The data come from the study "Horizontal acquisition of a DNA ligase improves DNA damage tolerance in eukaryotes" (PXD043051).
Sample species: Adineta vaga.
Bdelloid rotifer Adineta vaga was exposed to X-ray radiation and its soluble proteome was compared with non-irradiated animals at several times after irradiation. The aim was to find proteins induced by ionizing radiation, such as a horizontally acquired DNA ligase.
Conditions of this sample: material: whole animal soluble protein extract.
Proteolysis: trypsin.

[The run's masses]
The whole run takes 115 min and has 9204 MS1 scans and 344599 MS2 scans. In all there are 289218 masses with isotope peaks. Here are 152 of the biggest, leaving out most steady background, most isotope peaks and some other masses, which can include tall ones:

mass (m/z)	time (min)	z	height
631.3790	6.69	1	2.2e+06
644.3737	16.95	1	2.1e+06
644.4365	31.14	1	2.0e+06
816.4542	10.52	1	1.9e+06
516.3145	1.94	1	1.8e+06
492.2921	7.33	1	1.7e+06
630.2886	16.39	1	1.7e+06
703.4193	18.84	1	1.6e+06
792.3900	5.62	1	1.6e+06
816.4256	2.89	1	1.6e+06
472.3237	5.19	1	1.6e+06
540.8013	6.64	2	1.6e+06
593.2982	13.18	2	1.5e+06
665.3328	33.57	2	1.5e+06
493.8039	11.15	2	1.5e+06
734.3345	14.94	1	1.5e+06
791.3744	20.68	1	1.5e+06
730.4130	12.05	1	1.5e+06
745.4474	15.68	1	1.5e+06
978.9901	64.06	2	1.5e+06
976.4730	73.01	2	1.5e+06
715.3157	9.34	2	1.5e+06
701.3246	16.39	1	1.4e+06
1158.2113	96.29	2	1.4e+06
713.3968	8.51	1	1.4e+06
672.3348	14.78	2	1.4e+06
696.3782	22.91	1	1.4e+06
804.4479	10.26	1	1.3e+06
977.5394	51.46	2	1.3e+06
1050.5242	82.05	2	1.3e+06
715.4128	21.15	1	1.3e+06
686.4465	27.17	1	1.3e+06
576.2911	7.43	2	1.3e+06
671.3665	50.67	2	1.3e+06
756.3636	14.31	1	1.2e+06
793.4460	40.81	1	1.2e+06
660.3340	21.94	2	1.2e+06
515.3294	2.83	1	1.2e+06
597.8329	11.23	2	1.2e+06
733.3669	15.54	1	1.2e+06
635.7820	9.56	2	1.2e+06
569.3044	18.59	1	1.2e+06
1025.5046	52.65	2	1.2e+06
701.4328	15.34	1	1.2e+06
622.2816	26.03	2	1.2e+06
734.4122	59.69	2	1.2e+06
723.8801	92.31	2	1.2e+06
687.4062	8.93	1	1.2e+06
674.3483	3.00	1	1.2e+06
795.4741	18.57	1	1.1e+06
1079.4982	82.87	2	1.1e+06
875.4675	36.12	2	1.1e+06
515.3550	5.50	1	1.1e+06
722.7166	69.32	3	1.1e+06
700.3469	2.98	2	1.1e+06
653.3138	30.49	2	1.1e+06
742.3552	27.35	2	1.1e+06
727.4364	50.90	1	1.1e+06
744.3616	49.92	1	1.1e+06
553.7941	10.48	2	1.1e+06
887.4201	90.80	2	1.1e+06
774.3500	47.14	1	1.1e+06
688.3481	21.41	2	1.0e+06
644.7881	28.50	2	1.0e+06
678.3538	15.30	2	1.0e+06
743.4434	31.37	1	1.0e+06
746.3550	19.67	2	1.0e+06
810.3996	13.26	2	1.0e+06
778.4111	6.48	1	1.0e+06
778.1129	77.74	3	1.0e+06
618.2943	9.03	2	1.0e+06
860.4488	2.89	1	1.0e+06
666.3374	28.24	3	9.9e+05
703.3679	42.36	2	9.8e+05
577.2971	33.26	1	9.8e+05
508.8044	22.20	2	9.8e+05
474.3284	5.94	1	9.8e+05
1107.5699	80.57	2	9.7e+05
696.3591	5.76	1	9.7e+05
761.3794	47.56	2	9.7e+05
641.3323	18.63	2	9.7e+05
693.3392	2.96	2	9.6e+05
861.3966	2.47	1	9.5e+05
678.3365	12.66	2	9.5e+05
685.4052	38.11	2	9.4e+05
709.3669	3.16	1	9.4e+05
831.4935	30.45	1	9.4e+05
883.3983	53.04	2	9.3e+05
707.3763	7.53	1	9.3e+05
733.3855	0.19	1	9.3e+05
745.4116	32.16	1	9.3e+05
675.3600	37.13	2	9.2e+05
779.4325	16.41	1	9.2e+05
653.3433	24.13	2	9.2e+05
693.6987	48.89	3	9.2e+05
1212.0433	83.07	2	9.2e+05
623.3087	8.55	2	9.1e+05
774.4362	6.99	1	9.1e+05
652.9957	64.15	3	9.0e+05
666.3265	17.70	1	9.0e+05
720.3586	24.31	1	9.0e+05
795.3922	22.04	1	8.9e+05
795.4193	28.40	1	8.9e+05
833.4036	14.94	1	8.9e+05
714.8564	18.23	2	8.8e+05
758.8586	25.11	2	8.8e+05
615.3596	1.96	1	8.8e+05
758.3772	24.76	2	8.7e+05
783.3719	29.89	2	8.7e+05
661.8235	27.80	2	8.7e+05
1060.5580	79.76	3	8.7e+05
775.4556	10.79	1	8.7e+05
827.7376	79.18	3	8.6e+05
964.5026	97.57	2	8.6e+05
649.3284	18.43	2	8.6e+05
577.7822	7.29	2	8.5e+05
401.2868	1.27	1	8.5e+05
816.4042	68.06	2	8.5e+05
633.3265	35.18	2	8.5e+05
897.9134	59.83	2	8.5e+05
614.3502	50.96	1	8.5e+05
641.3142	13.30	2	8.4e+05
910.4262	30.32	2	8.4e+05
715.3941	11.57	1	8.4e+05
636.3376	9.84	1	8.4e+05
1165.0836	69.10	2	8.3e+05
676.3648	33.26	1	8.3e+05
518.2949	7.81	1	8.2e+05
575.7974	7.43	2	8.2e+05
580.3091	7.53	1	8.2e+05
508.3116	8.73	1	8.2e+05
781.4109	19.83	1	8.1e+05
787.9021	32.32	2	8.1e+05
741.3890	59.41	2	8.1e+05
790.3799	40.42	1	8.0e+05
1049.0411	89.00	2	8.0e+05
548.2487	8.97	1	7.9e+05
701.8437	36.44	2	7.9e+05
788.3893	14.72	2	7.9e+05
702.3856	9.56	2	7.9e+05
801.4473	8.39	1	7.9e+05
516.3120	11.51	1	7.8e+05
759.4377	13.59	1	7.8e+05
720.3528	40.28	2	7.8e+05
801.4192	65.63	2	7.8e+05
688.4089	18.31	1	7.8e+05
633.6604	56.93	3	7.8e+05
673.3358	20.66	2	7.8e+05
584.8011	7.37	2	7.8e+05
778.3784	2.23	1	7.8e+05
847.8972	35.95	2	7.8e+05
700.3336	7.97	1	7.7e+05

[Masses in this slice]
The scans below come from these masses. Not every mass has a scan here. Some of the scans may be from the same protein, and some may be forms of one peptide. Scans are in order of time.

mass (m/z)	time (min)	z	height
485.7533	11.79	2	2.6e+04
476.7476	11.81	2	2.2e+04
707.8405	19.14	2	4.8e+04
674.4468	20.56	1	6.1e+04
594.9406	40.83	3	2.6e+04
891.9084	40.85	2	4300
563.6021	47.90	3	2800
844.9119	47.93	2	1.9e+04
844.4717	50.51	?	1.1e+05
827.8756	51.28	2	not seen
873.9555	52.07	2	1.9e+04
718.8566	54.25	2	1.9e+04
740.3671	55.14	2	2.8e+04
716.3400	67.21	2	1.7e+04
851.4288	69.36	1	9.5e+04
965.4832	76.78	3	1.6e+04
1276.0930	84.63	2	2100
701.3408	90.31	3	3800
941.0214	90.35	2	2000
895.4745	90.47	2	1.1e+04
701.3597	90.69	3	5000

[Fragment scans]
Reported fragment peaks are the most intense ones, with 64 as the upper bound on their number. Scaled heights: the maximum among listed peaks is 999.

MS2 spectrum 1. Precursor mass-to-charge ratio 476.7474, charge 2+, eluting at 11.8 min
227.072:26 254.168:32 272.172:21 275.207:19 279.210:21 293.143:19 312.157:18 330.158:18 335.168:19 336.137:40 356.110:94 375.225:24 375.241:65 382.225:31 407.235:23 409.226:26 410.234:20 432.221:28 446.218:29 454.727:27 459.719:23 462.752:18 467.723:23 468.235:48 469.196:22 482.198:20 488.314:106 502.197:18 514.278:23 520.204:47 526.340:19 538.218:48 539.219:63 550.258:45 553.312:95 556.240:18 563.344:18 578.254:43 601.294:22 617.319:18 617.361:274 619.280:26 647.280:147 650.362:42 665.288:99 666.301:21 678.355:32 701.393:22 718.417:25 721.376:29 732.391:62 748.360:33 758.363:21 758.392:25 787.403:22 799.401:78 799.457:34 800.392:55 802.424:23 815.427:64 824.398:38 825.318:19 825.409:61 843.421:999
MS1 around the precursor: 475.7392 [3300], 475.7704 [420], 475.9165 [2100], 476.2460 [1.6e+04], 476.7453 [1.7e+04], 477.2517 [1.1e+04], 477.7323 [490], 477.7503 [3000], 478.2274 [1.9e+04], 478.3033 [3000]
Fragment ions: {"y3 +SIR": 375.241, "y4 +I": 488.314, "y5 +E": 617.361, "y6 +T": 718.417, "y7 +D[-18.0106]": 815.427, "b3 +HD[-18.0106]T": 336.137, "b5 +EI": 578.254, "b6 +S": 665.288, "y6-NH3": 701.393, "b6-H2O": 647.280, "a5": 550.258, "prec-NH3^2": 468.235}
Ranked matches: {"HD[-18.0106]TEISIR": "moderate", "HDT[-18.0106]EISIR": "very low"}
The peaks do not settle the modification site.
From: Reverse transcriptase domain-containing protein (EDS130_LOCUS29576, A0A815CBF8, Adineta ricciae)

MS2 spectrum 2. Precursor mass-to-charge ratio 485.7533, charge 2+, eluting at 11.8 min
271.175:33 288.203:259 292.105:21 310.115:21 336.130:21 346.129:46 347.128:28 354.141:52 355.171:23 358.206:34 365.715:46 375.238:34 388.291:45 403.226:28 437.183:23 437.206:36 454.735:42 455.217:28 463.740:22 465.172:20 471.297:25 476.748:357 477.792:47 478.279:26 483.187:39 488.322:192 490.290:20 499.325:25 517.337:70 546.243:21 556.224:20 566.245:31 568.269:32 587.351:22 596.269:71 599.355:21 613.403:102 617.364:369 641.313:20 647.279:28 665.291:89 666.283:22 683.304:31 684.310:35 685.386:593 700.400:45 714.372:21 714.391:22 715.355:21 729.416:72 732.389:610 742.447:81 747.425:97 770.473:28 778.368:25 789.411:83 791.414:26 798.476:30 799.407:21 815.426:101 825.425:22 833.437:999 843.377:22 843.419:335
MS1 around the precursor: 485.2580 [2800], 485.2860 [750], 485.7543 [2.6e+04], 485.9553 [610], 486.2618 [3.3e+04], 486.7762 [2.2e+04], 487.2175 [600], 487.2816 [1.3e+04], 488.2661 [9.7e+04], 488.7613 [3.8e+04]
Fragment ions: {"y2 +IR": 288.203, "y3 +S": 375.238, "y4 +I": 488.322, "y5 +E": 617.364, "y7 +DT": 833.437, "b3 +HDT": 354.141, "b4 +E": 483.187, "b5 +I": 596.269, "b6 +S": 683.304, "y2-NH3": 271.175, "y3-NH3": 358.206, "y4-NH3": 471.297, "y5-H2O": 599.355, "y6-H2O": 700.400, "y7-H2O": 815.426, "b3-H2O": 336.130, "b4-H2O": 465.172, "b6-H2O": 665.291, "b7-H2O": 778.368, "prec-H2O^2": 476.748}
Ranked matches: {"HDTEISIR": "moderate", "HTDEISIR": "very low"}
Two adjacent residues could be the other way round.
From: Reverse transcriptase domain-containing protein (EDS130_LOCUS29576, A0A815CBF8, Adineta ricciae), if the peptide is right

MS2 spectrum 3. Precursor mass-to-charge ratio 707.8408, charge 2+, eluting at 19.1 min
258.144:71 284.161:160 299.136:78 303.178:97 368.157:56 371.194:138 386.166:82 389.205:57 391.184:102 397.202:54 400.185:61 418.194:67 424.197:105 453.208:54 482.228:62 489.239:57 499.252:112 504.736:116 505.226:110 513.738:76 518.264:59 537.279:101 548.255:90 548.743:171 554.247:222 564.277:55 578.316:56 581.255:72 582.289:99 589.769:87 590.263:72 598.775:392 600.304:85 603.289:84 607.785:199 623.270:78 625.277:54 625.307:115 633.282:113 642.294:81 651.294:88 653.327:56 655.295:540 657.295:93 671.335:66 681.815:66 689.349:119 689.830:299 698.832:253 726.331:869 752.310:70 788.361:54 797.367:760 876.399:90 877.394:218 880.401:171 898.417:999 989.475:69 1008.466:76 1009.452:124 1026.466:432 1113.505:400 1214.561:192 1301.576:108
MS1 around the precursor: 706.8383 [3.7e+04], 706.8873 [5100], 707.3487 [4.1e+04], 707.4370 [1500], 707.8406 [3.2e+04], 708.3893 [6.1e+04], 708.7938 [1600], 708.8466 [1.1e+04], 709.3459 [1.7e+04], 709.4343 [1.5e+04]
Fragment ions: none
Ranked matches: unassigned

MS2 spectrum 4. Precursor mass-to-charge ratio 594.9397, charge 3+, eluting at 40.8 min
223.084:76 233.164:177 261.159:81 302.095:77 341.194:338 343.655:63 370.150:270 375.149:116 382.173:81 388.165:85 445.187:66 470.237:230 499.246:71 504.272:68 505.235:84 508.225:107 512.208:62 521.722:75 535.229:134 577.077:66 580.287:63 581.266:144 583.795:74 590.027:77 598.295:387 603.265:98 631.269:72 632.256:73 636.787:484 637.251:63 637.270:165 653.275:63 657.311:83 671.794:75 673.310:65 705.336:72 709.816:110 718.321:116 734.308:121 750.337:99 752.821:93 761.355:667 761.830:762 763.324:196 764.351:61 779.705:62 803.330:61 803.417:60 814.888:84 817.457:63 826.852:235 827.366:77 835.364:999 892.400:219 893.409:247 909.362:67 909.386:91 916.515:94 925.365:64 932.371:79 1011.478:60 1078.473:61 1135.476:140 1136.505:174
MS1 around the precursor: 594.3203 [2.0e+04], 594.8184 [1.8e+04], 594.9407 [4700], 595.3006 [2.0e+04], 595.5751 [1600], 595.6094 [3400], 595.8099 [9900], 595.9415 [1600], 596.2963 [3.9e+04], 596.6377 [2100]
Fragment ions: {"y3 +HGK": 341.194, "y4 +E": 470.237, "y5 +Q": 598.295, "y6 +Y": 761.355, "y7 +M": 892.400, "y8 +W": 1078.473, "y10^2 +HG": 636.787, "y11^2 +Y": 718.321, "y12^2 +S": 761.830, "y12^3": 508.225, "y13^2 +F": 835.364, "b2 +LF": 261.159, "b6": 705.336, "y5-H2O": 580.287, "y5-NH3": 581.266, "y12-H2O^2": 752.821, "y13-NH3^2": 826.852, "a2": 233.164, "internal SYH-H2O": 370.150, "internal GWM": 375.149, "internal SYH": 388.165, "internal HGWM": 512.208, "internal FSYH": 535.229, "y7 M+1": 893.409}
Ranked matches: {"LFSYHGWMYQEHGK": "very high"}
From: carnitine O-palmitoyltransferase (XAT740_LOCUS2969, A0A813SQV0, Adineta ricciae)

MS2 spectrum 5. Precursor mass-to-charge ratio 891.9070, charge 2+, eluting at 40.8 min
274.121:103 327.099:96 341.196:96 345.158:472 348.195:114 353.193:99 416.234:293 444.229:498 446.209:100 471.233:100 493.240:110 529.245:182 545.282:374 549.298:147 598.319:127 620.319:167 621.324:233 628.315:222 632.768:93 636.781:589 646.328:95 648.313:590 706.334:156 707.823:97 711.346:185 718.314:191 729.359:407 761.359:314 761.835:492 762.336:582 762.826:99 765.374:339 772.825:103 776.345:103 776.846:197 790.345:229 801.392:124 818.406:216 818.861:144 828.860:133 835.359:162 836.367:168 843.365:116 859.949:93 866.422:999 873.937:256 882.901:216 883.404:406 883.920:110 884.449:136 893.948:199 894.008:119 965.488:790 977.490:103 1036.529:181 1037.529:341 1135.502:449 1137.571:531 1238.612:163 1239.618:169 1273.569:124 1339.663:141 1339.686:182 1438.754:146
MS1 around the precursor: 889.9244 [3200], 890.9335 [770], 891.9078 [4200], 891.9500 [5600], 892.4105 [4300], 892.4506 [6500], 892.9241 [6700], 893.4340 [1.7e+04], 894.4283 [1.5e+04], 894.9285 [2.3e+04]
Same neutral mass as scan 4, at another charge and at about the same time. Recurring here: scan 4's y3, y6, y10^2, y11^2, y12^2 and y13^2.
Fragment ions: {"y3 +HGK": 341.196, "y6 +YQE": 761.359, "y9 +GWM": 1135.502, "y10^2 +H": 636.781, "y11^2 +Y": 718.314, "y12^2 +S": 761.835, "y13^2 +F": 835.359, "b3 +LFS": 348.195, "b5 +YH": 648.313, "b7^2 +GW": 446.209, "b12^2": 790.345, "b13^2 +G": 818.861, "b4-H2O": 493.240, "a5": 620.319, "prec-H2O^2": 882.901, "prec-NH3^2": 883.404, "y12^2 M+1": 762.336}
Ranked matches: {"LFSYHGWMYQEHGK": "very high"}
From: carnitine O-palmitoyltransferase (XAT740_LOCUS2969, A0A813SQV0, Adineta ricciae)

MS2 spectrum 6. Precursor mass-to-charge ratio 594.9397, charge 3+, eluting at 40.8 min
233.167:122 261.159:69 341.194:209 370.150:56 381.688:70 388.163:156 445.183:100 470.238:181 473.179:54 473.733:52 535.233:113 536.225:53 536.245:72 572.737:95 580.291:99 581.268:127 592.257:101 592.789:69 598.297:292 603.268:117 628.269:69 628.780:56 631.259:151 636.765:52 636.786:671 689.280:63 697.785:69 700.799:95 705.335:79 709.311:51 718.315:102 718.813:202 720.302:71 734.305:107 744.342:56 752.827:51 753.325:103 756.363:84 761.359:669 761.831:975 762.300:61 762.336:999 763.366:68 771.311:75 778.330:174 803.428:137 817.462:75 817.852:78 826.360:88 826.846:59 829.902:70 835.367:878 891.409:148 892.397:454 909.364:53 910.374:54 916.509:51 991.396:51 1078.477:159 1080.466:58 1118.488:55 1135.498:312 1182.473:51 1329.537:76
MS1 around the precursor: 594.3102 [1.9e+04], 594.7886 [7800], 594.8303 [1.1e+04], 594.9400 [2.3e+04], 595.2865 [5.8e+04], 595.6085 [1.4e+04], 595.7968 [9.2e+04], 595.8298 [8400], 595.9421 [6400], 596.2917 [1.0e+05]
Same precursor as scan 4 and at about the same time. Shared peaks include that scan's y5, y6, y7, y8, y10^2, y11^2, y12^2 and y13^2.
Fragment ions: {"y3 +HGK": 341.194, "y4 +E": 470.238, "y5 +Q": 598.297, "y6 +Y": 761.359, "y7 +M": 892.397, "y8 +W": 1078.477, "y9 +G": 1135.498, "y10^2 +H": 636.786, "y11^2 +Y": 718.315, "y12^2 +S": 761.831, "y13^2 +F": 835.367, "b2 +LF": 261.159, "b6": 705.335, "b7 +W": 891.409, "y5-H2O": 580.291, "y5-NH3": 581.268, "y10-NH3^2": 628.269, "y11-H2O^2": 709.311, "y12-H2O^2": 752.827, "y12-NH3^2": 753.325, "y13-H2O^2": 826.360, "y13-NH3^2": 826.846, "a2": 233.167, "internal SYH-H2O": 370.150, "internal SYH": 388.163, "internal SYHG": 445.183, "internal FSYH": 535.233, "y12^2 M+1": 762.336}
Ranked matches: {"LFSYHGWMYQEHGK": "very high"}
From: carnitine O-palmitoyltransferase (XAT740_LOCUS2969, A0A813SQV0, Adineta ricciae)

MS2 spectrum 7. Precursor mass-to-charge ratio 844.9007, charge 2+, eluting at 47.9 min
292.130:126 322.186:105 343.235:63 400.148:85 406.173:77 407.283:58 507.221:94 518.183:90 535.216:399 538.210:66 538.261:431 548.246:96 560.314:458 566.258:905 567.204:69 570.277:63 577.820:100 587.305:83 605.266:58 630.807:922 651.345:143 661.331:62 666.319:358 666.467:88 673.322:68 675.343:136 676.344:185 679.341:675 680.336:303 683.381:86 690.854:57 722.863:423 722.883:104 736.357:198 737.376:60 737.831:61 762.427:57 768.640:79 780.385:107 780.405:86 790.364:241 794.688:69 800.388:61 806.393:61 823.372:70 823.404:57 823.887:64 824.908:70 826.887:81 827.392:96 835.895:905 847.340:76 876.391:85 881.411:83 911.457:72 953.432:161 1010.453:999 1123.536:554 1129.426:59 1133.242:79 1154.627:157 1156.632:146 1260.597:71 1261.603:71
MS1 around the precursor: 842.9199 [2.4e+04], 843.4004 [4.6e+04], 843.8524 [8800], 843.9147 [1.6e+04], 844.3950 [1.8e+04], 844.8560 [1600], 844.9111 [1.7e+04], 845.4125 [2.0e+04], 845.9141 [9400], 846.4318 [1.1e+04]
Fragment ions: {"y5": 560.314, "y6 +D": 675.343, "y7 +D": 790.364, "y8 +Y": 953.432, "y9 +G": 1010.453, "y10 +L": 1123.536, "y11 +H": 1260.597, "y11^2": 630.807, "y12^2 +A": 666.319, "y13^2 +I": 722.863, "b5": 566.258, "b6 +L": 679.341, "b7 +G": 736.357, "b5-H2O": 548.246, "b6-H2O": 661.331, "b8-H2O": 881.411, "a5": 538.261, "a6": 651.345, "prec-H2O^2": 835.895, "internal IAH": 322.186, "y11 M+1": 1261.603}
Ranked matches: {"EDIAHLGYDDIGNTR": "very high"}
From: carnitine O-palmitoyltransferase (XAT740_LOCUS2969, A0A813SQV0, Adineta ricciae)

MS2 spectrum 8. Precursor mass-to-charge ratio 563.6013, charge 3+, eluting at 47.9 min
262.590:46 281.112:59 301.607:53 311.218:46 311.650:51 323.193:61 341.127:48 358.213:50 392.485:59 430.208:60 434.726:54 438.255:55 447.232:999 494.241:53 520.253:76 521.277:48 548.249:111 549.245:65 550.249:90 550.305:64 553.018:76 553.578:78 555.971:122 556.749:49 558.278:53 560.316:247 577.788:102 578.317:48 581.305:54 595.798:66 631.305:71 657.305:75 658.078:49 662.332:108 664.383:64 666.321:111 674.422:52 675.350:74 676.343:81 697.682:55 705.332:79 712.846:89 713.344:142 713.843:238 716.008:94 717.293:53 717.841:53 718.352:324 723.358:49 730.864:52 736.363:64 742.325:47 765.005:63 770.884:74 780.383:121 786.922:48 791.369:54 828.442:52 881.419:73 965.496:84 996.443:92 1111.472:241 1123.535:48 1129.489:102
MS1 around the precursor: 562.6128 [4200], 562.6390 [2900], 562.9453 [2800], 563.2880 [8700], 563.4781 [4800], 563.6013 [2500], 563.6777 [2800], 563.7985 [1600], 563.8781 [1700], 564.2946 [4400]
The same neutral mass as scan 7, in a different charge state and at about the same time. Recurring here: that scan's b7, y5, y6, y10 and y12^2.
Fragment ions: {"y4": 447.232, "y5 +I": 560.316, "y6 +D": 675.350, "y10": 1123.535, "y12^2 +AH": 666.321, "y14^2 +DI": 780.383, "b7": 736.363, "b10 +YDD": 1129.489, "y4-NH3": 430.208, "y12-H2O^2": 657.305, "b5-H2O": 548.249, "b7-H2O": 718.352, "b8-H2O": 881.419, "b9-H2O": 996.443, "b10-H2O": 1111.472}
Ranked matches: {"EDIAHLGYDDIGNTR": "very high"}
From: carnitine O-palmitoyltransferase (XAT740_LOCUS2969, A0A813SQV0, Adineta ricciae)

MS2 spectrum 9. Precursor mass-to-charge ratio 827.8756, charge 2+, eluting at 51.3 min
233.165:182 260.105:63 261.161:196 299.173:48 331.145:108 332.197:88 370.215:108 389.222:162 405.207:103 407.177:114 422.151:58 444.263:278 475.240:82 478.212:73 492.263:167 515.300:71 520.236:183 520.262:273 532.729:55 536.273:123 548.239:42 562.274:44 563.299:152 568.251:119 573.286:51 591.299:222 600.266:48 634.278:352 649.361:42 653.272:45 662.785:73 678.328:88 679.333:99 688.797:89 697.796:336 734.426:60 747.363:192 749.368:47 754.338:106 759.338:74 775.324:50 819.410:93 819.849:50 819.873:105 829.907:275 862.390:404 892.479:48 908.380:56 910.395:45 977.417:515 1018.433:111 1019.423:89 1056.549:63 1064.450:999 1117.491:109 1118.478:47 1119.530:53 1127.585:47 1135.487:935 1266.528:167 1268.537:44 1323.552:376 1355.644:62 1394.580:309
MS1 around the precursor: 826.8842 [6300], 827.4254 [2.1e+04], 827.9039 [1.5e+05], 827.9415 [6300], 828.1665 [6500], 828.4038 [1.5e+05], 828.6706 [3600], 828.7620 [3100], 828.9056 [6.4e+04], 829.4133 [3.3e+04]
Fragment ions: {"y3 +ETR": 405.207, "y4 +D": 520.236, "y5 +N": 634.278, "y6 +L": 747.363, "y7 +D": 862.390, "y8 +D": 977.417, "y9 +S": 1064.450, "y9^2": 532.729, "y10^2 +A": 568.251, "y11 +M": 1266.528, "y12 +G": 1323.552, "y13 +A": 1394.580, "y13^2": 697.796, "y14^2 +L": 754.338, "b2 +FL": 261.161, "b3 +A": 332.197, "b4 +G": 389.222, "b5 +M": 520.262, "b6 +A": 591.299, "b7 +S": 678.328, "b9 +DD": 908.380, "y12-H2O^2": 653.272, "y13-H2O^2": 688.797, "b6-H2O": 573.286, "b11-H2O": 1117.491, "b11-NH3": 1118.478, "a2": 233.165, "a5": 492.263, "a6": 563.299, "internal AGM": 260.105, "internal AGMA": 331.145}
Ranked matches: {"FLAGMASDDLNDETR": "very high"}
From: Histidine decarboxylase (XAT740_LOCUS28198, A0A815CQP1, Adineta ricciae)
Another precursor seems to contribute: DAINDAYDKLPEYK, charge 2, m/z 827.91; its peaks: y4 536.273, b6 600.266, y7 892.479, b10 1119.530, y11 1355.644

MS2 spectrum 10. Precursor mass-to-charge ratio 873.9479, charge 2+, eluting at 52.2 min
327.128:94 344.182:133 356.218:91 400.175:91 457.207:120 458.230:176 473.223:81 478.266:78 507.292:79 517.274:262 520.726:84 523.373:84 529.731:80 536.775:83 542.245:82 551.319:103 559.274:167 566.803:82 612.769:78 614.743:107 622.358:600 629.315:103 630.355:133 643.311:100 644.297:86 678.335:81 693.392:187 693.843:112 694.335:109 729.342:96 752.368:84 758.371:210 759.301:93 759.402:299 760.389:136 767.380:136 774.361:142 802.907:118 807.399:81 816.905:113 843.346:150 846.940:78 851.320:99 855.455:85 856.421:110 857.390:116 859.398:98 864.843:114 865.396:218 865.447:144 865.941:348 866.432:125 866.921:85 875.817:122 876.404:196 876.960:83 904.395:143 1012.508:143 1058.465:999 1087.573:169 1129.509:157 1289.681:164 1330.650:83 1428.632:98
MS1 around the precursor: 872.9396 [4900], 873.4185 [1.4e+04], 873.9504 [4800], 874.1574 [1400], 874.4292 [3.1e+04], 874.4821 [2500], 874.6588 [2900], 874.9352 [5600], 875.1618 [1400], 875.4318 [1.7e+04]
Fragment ions: {"y4": 517.274, "y5 +I": 630.355, "y6 +E": 759.402, "y9 +NTI": 1087.573, "y11 +TT": 1289.681, "b3 +TLE": 344.182, "b4 +N": 458.230, "b5 +T": 559.274, "b7 +TN": 774.361, "y7-NH3": 855.455, "y8-H2O^2": 478.266, "y12-NH3^2": 693.843, "y13-NH3^2": 758.371, "b5-NH3": 542.245, "b8-H2O": 857.390, "prec-NH3^2": 865.447, "internal IEI": 356.218}
Ranked matches: {"TLENTTNTIEINDLR": "very high"}
From: Speckle-type POZ protein (EDS130_LOCUS12215, A0A814D378, Adineta ricciae)

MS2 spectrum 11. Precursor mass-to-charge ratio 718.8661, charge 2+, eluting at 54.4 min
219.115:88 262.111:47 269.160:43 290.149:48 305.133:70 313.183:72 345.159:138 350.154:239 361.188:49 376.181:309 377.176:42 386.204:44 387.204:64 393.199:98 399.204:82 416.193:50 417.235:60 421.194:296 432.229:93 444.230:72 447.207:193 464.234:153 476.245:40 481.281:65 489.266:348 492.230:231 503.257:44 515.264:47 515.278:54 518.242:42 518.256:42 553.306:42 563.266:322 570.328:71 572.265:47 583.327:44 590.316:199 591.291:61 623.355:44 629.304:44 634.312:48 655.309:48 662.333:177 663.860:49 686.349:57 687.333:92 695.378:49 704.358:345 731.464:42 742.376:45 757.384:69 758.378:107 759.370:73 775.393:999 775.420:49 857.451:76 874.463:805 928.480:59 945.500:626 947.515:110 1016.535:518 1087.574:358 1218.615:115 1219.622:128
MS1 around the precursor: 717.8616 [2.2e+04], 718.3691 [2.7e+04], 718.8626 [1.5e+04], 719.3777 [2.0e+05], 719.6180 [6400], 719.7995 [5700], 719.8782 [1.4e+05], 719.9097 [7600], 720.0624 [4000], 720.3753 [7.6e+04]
Fragment ions: {"y4": 376.181, "y5 +I": 489.266, "y6 +T": 590.316, "y7 +N": 704.358, "y8 +A": 775.393, "y9 +V": 874.463, "y10 +A": 945.500, "y11 +A": 1016.535, "y12 +A": 1087.574, "y13 +M": 1218.615, "b2 +AF": 219.115, "b3 +M": 350.154, "b4 +A": 421.194, "b5 +A": 492.230, "b6 +A": 563.266, "b7 +V": 662.333, "y7-H2O": 686.349, "y7-NH3": 687.333, "y8-H2O": 757.384, "y8-NH3": 758.378, "y10-NH3": 928.480, "a4": 393.199, "a5": 464.234, "internal MAAA": 345.159, "internal VANT": 386.204, "y13 M+1": 1219.622}
Ranked matches: {"AFMAAAVANTIGDGK": "very high"}
From: Microbial-type PARG catalytic domain-containing protein (IZO911_LOCUS37818, A0A815ITF0, Adineta steineri)

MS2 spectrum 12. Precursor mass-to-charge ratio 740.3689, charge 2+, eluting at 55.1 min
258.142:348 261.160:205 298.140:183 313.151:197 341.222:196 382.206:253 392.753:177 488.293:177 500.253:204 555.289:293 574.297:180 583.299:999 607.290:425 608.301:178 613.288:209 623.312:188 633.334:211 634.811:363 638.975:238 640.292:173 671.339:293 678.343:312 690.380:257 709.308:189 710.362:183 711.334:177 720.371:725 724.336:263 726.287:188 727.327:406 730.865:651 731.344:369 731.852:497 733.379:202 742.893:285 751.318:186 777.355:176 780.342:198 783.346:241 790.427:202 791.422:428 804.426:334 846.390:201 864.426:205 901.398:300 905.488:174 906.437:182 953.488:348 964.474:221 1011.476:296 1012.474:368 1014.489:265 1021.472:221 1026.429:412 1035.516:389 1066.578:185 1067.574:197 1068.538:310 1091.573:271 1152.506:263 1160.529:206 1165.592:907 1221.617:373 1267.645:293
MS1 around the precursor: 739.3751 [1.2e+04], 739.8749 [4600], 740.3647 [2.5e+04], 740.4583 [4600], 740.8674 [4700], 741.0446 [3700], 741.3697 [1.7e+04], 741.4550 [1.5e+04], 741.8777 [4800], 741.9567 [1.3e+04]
Fragment ions: {"y5": 607.290, "y6 +I": 720.371, "y7 +A": 791.422, "y8 +D": 906.437, "y9 +D": 1021.472, "y10 +M": 1152.506, "b5": 574.297, "prec-NH3^2": 731.852}
Ranked matches: {"ITIMDDAITEETK": "high"}
From: Speckle-type POZ protein (EDS130_LOCUS12215, A0A814D378, Adineta ricciae)

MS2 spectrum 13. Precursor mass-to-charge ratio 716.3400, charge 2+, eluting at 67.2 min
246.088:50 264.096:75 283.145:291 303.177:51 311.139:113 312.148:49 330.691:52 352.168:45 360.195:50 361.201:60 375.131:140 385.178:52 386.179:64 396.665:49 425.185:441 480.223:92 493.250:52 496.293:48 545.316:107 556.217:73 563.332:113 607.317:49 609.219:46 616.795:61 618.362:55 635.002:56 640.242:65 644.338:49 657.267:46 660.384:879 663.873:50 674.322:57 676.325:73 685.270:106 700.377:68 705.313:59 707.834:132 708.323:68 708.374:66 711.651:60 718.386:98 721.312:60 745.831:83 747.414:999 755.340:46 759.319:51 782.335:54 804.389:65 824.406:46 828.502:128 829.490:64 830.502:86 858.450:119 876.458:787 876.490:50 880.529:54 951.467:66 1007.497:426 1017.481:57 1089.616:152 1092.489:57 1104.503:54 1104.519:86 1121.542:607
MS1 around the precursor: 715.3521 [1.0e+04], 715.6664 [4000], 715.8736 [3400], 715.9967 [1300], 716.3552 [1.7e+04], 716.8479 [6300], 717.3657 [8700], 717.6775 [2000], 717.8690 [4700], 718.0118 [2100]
Fragment ions: {"y2 +QR": 303.177, "y4 +FL": 563.332, "y5 +P": 660.384, "y5^2": 330.691, "y6 +S": 747.414, "y7 +E": 876.458, "y8 +M": 1007.497, "y9 +N": 1121.542, "b2 +YF": 311.139, "b3 +N": 425.185, "b4 +M": 556.217, "b5 +E": 685.270, "y4-H2O": 545.316, "y7-H2O": 858.450, "y9-NH3": 1104.519, "a2": 283.145, "a5": 657.267, "prec-NH3^2": 707.834, "internal NME": 375.131}
Ranked matches: {"YFNMESPFLQR": "very high"}
From: carnitine O-palmitoyltransferase (XAT740_LOCUS2969, A0A813SQV0, Adineta ricciae)

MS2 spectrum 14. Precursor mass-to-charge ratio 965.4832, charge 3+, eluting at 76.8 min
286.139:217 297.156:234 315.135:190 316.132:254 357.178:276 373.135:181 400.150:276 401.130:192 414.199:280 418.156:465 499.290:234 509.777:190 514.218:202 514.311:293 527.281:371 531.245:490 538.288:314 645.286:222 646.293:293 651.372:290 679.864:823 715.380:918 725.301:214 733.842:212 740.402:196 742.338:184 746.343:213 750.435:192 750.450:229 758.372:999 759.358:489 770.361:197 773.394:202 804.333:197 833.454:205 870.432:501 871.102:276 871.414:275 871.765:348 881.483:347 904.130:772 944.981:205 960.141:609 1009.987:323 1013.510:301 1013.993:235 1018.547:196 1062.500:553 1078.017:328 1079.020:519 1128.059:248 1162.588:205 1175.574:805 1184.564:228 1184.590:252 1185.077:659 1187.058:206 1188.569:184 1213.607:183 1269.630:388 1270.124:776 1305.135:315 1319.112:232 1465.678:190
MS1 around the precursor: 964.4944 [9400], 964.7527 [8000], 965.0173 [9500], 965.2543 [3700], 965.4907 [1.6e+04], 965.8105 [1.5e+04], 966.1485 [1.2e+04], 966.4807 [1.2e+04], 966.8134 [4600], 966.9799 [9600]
Fragment ions: {"y5": 651.372, "y6 +V": 750.435, "y7 +M": 881.483, "y8 +H": 1018.547, "y8^2": 509.777, "y9^2 +G": 538.288, "y10 +S": 1162.588, "y12^2 +PV": 679.864, "y13^2 +A": 715.380, "y17^2": 944.981, "y18^2 +H": 1013.510, "y19^2 +E": 1078.017, "y21^2 +NV": 1184.564, "y23^2 +GI": 1269.630, "y24^2 +A": 1305.135, "y24^3": 870.432, "b3 +DAV": 286.139, "b4 +A": 357.178, "b5 +G": 414.199, "b6 +I": 527.281, "b8 +NV": 740.402, "b14": 1465.678, "b23^2": 1187.058, "y21-H2O^2": 1175.574, "a6": 499.290, "y23^2 M+1": 1270.124}
Ranked matches: {"DAVAGINVEHSWADAPVSGHMVEYVLK": "very high"}
From: carnitine O-palmitoyltransferase (XAT740_LOCUS2969, A0A813SQV0, Adineta ricciae)

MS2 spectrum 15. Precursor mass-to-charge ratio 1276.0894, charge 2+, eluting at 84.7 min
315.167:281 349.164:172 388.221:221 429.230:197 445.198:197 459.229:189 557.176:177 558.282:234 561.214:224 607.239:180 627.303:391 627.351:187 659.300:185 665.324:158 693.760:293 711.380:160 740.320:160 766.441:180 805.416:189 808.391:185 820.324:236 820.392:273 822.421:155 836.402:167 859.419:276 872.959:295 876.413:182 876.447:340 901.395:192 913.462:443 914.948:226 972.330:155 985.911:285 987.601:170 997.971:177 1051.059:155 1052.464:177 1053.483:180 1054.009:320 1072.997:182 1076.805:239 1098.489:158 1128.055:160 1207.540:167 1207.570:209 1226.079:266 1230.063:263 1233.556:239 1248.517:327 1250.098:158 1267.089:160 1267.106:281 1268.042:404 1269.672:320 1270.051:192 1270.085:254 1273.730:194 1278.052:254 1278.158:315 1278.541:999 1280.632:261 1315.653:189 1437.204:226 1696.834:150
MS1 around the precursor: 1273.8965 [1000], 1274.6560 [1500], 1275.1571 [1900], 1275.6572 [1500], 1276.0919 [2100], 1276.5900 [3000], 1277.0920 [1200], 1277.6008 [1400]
Fragment ions: none
Ranked matches: no reliable match

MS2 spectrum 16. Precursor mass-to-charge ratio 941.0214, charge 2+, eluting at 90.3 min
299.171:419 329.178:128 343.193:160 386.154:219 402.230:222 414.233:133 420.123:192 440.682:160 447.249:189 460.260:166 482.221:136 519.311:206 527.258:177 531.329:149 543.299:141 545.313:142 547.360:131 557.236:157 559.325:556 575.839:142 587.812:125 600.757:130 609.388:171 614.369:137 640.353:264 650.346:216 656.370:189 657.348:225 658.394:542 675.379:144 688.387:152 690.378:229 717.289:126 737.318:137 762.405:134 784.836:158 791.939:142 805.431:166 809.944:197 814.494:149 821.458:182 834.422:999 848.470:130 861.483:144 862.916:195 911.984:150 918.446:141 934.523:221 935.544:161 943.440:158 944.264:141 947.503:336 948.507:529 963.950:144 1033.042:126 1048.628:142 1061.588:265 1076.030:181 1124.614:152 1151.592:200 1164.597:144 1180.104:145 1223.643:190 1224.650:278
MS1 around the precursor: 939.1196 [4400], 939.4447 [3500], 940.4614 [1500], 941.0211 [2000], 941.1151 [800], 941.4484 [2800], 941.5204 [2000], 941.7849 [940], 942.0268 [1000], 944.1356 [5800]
Fragment ions: {"y6": 650.346, "y8 +PS": 834.422, "y9 +L": 947.503, "y11 +YL": 1223.643, "y14^2 +FLV": 791.939, "b3 +LGQ": 299.171, "b5 +FL": 559.325, "b6 +V": 658.394, "b7 +Y": 821.458, "a5": 531.329, "y11 M+1": 1224.650}
Ranked matches: {"LGQFLVYLLPSSSISEK": "high"}
From: FYVE-type domain-containing protein (IZO911_LOCUS21917, A0A814MJW0, Adineta steineri)

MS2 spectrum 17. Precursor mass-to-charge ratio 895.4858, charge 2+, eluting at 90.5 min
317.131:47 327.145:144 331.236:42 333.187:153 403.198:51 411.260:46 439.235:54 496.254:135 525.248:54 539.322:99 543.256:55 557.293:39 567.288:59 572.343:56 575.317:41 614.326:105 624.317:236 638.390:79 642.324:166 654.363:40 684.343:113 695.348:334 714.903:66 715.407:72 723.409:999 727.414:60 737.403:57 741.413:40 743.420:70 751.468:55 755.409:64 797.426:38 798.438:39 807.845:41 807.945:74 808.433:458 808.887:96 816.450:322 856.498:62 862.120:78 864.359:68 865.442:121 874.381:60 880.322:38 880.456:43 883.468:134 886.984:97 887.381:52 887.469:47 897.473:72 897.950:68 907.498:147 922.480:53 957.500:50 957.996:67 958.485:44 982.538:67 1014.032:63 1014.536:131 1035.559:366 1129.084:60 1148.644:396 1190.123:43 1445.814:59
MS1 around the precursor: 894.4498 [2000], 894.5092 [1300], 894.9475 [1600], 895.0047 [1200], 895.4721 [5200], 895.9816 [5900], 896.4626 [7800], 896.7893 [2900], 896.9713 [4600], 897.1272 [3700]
Fragment ions: {"y3 +GTR": 333.187, "y4 +Y": 496.254, "y5 +A": 567.288, "y6 +Q": 695.348, "y7 +I": 808.433, "y8 +V": 907.498, "y9 +Q": 1035.559, "y10 +L": 1148.644, "y13 +PTV": 1445.814, "y13^2": 723.409, "y14^2 +W": 816.450, "b5": 543.256, "b6 +V": 642.324, "b7 +L": 755.409, "b8 +Q": 883.468, "b9 +V": 982.538, "y13-NH3^2": 714.903, "b3-H2O": 327.145, "b5-H2O": 525.248, "b6-H2O": 624.317, "b7-H2O": 737.403, "a6": 614.326, "a7": 727.414, "internal PTVL": 411.260, "internal PTVLQ": 539.322, "internal PTVLQV": 638.390, "y13-NH3^2 M+1": 715.407}
Ranked matches: {"ASWPTVLQVIQAYGTR": "very high"}
From: Histidine decarboxylase (XAT740_LOCUS28198, A0A815CQP1, Adineta ricciae)

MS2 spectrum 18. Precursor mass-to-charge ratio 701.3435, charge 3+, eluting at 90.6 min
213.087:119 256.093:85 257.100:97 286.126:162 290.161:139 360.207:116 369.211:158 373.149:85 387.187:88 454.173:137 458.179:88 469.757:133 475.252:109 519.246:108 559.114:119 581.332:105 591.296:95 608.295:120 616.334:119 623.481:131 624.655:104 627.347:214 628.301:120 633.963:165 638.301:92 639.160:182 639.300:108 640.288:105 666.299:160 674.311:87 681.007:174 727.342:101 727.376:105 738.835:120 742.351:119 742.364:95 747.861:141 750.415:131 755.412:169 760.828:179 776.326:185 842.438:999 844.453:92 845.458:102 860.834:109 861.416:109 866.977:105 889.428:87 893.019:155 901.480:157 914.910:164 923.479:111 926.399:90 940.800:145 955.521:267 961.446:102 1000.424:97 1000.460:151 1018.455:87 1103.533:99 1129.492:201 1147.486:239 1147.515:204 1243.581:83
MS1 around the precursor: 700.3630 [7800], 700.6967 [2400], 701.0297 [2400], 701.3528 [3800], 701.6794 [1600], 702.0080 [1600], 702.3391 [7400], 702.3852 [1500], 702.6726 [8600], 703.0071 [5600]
Fragment ions: {"y5": 627.347, "y6 +Q": 755.412, "y7 +S": 842.438, "y8 +L": 955.521, "b4": 519.246, "b6 +HA": 727.342, "b8 +YA": 961.446, "b9 +G": 1018.455, "b10 +E": 1147.515, "b12^2 +LS": 674.311, "y8-NH3^2": 469.757, "b5-H2O": 638.301, "b9-H2O": 1000.460, "b10-H2O": 1129.492, "internal GELS": 387.187}
Ranked matches: {"EELFHAYAGELSQFFVSK": "high"}
From: Uncharacterized protein (IZO911_LOCUS19031, A0A814IJG2, Adineta steineri)

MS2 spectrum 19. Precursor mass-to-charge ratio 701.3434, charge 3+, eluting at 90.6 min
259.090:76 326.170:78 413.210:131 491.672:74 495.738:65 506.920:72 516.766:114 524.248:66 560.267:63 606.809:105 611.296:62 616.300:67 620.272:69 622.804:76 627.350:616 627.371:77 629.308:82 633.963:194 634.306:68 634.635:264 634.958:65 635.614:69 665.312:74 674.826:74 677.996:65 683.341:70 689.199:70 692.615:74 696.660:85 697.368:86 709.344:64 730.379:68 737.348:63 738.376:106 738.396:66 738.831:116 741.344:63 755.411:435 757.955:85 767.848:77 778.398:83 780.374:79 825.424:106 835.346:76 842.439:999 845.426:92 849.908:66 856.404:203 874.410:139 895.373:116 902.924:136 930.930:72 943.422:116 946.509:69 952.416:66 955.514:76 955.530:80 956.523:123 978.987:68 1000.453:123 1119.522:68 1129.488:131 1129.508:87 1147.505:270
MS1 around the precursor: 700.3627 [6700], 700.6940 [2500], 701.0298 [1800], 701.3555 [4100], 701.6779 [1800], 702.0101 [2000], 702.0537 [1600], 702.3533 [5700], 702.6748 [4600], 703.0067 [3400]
The same precursor as scan 18 and at about the same time. Recurring here: that scan's b10, y5, y6, y7 and y8.
Fragment ions: {"y5": 627.350, "y6 +Q": 755.411, "y7 +S": 842.439, "y8 +L": 955.530, "y11^2 +AGE": 606.809, "b2 +EE": 259.090, "b10": 1147.505, "y6-NH3": 738.376, "y7-NH3": 825.424, "y7-NH3^2": 413.210, "b6-H2O": 709.344, "b8-H2O": 943.422, "b9-H2O": 1000.453, "b10-H2O": 1129.488, "b12-H2O^2": 665.312}
Ranked matches: {"EELFHAYAGELSQFFVSK": "high"}
From: Uncharacterized protein (IZO911_LOCUS19031, A0A814IJG2, Adineta steineri)

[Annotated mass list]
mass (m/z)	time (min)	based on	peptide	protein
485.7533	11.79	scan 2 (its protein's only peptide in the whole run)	HDTEISIR (uncertain)	Reverse transcriptase domain-containing protein (A0A815CBF8), if the peptide is right (rests on one peptide)
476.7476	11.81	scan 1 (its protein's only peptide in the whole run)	HD[-18.0106]TEISIR (site uncertain)	Reverse transcriptase domain-containing protein (A0A815CBF8) (rests on one peptide)
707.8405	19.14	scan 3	not assigned	-
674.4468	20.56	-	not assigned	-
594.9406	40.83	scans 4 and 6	LFSYHGWMYQEHGK	carnitine O-palmitoyltransferase (A0A813SQV0)
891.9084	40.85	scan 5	LFSYHGWMYQEHGK	carnitine O-palmitoyltransferase (A0A813SQV0)
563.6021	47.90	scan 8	EDIAHLGYDDIGNTR	carnitine O-palmitoyltransferase (A0A813SQV0)
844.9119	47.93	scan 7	EDIAHLGYDDIGNTR	carnitine O-palmitoyltransferase (A0A813SQV0)
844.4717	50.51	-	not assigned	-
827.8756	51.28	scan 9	FLAGMASDDLNDETR	Histidine decarboxylase (A0A815CQP1)
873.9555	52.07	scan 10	TLENTTNTIEINDLR	Speckle-type POZ protein (A0A814D378)
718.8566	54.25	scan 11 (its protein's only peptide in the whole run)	AFMAAAVANTIGDGK	Microbial-type PARG catalytic domain-containing protein (A0A815ITF0) (rests on one peptide)
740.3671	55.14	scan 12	ITIMDDAITEETK	Speckle-type POZ protein (A0A814D378)
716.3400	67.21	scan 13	YFNMESPFLQR	carnitine O-palmitoyltransferase (A0A813SQV0)
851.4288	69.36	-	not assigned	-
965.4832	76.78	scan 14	DAVAGINVEHSWADAPVSGHMVEYVLK	carnitine O-palmitoyltransferase (A0A813SQV0)
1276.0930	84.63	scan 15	not assigned	-
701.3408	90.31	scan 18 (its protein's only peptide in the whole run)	EELFHAYAGELSQFFVSK	Uncharacterized protein (A0A814IJG2) (rests on one peptide)
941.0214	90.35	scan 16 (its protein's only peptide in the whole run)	LGQFLVYLLPSSSISEK	FYVE-type domain-containing protein (A0A814MJW0) (rests on one peptide)
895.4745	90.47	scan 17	ASWPTVLQVIQAYGTR	Histidine decarboxylase (A0A815CQP1)
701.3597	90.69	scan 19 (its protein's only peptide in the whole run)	EELFHAYAGELSQFFVSK	Uncharacterized protein (A0A814IJG2) (rests on one peptide)

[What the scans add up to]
- Scans 4, 5, 6, 7, 8, 13 and 14: 4 peptides of carnitine O-palmitoyltransferase (XAT740_LOCUS2969, A0A813SQV0, Adineta ricciae). These scans cover residues 128-141, 473-514 and 675-685 of its 793 residues.
- Scans 9 and 17: 2 peptides of Histidine decarboxylase (XAT740_LOCUS28198, A0A815CQP1, Adineta ricciae). These scans cover residues 53-68 and 151-165 of its 878 residues.
- Scans 10 and 12: 2 peptides of Speckle-type POZ protein (EDS130_LOCUS12215, A0A814D378, Adineta ricciae). These scans cover residues 184-196 and 284-298 of its 411 residues.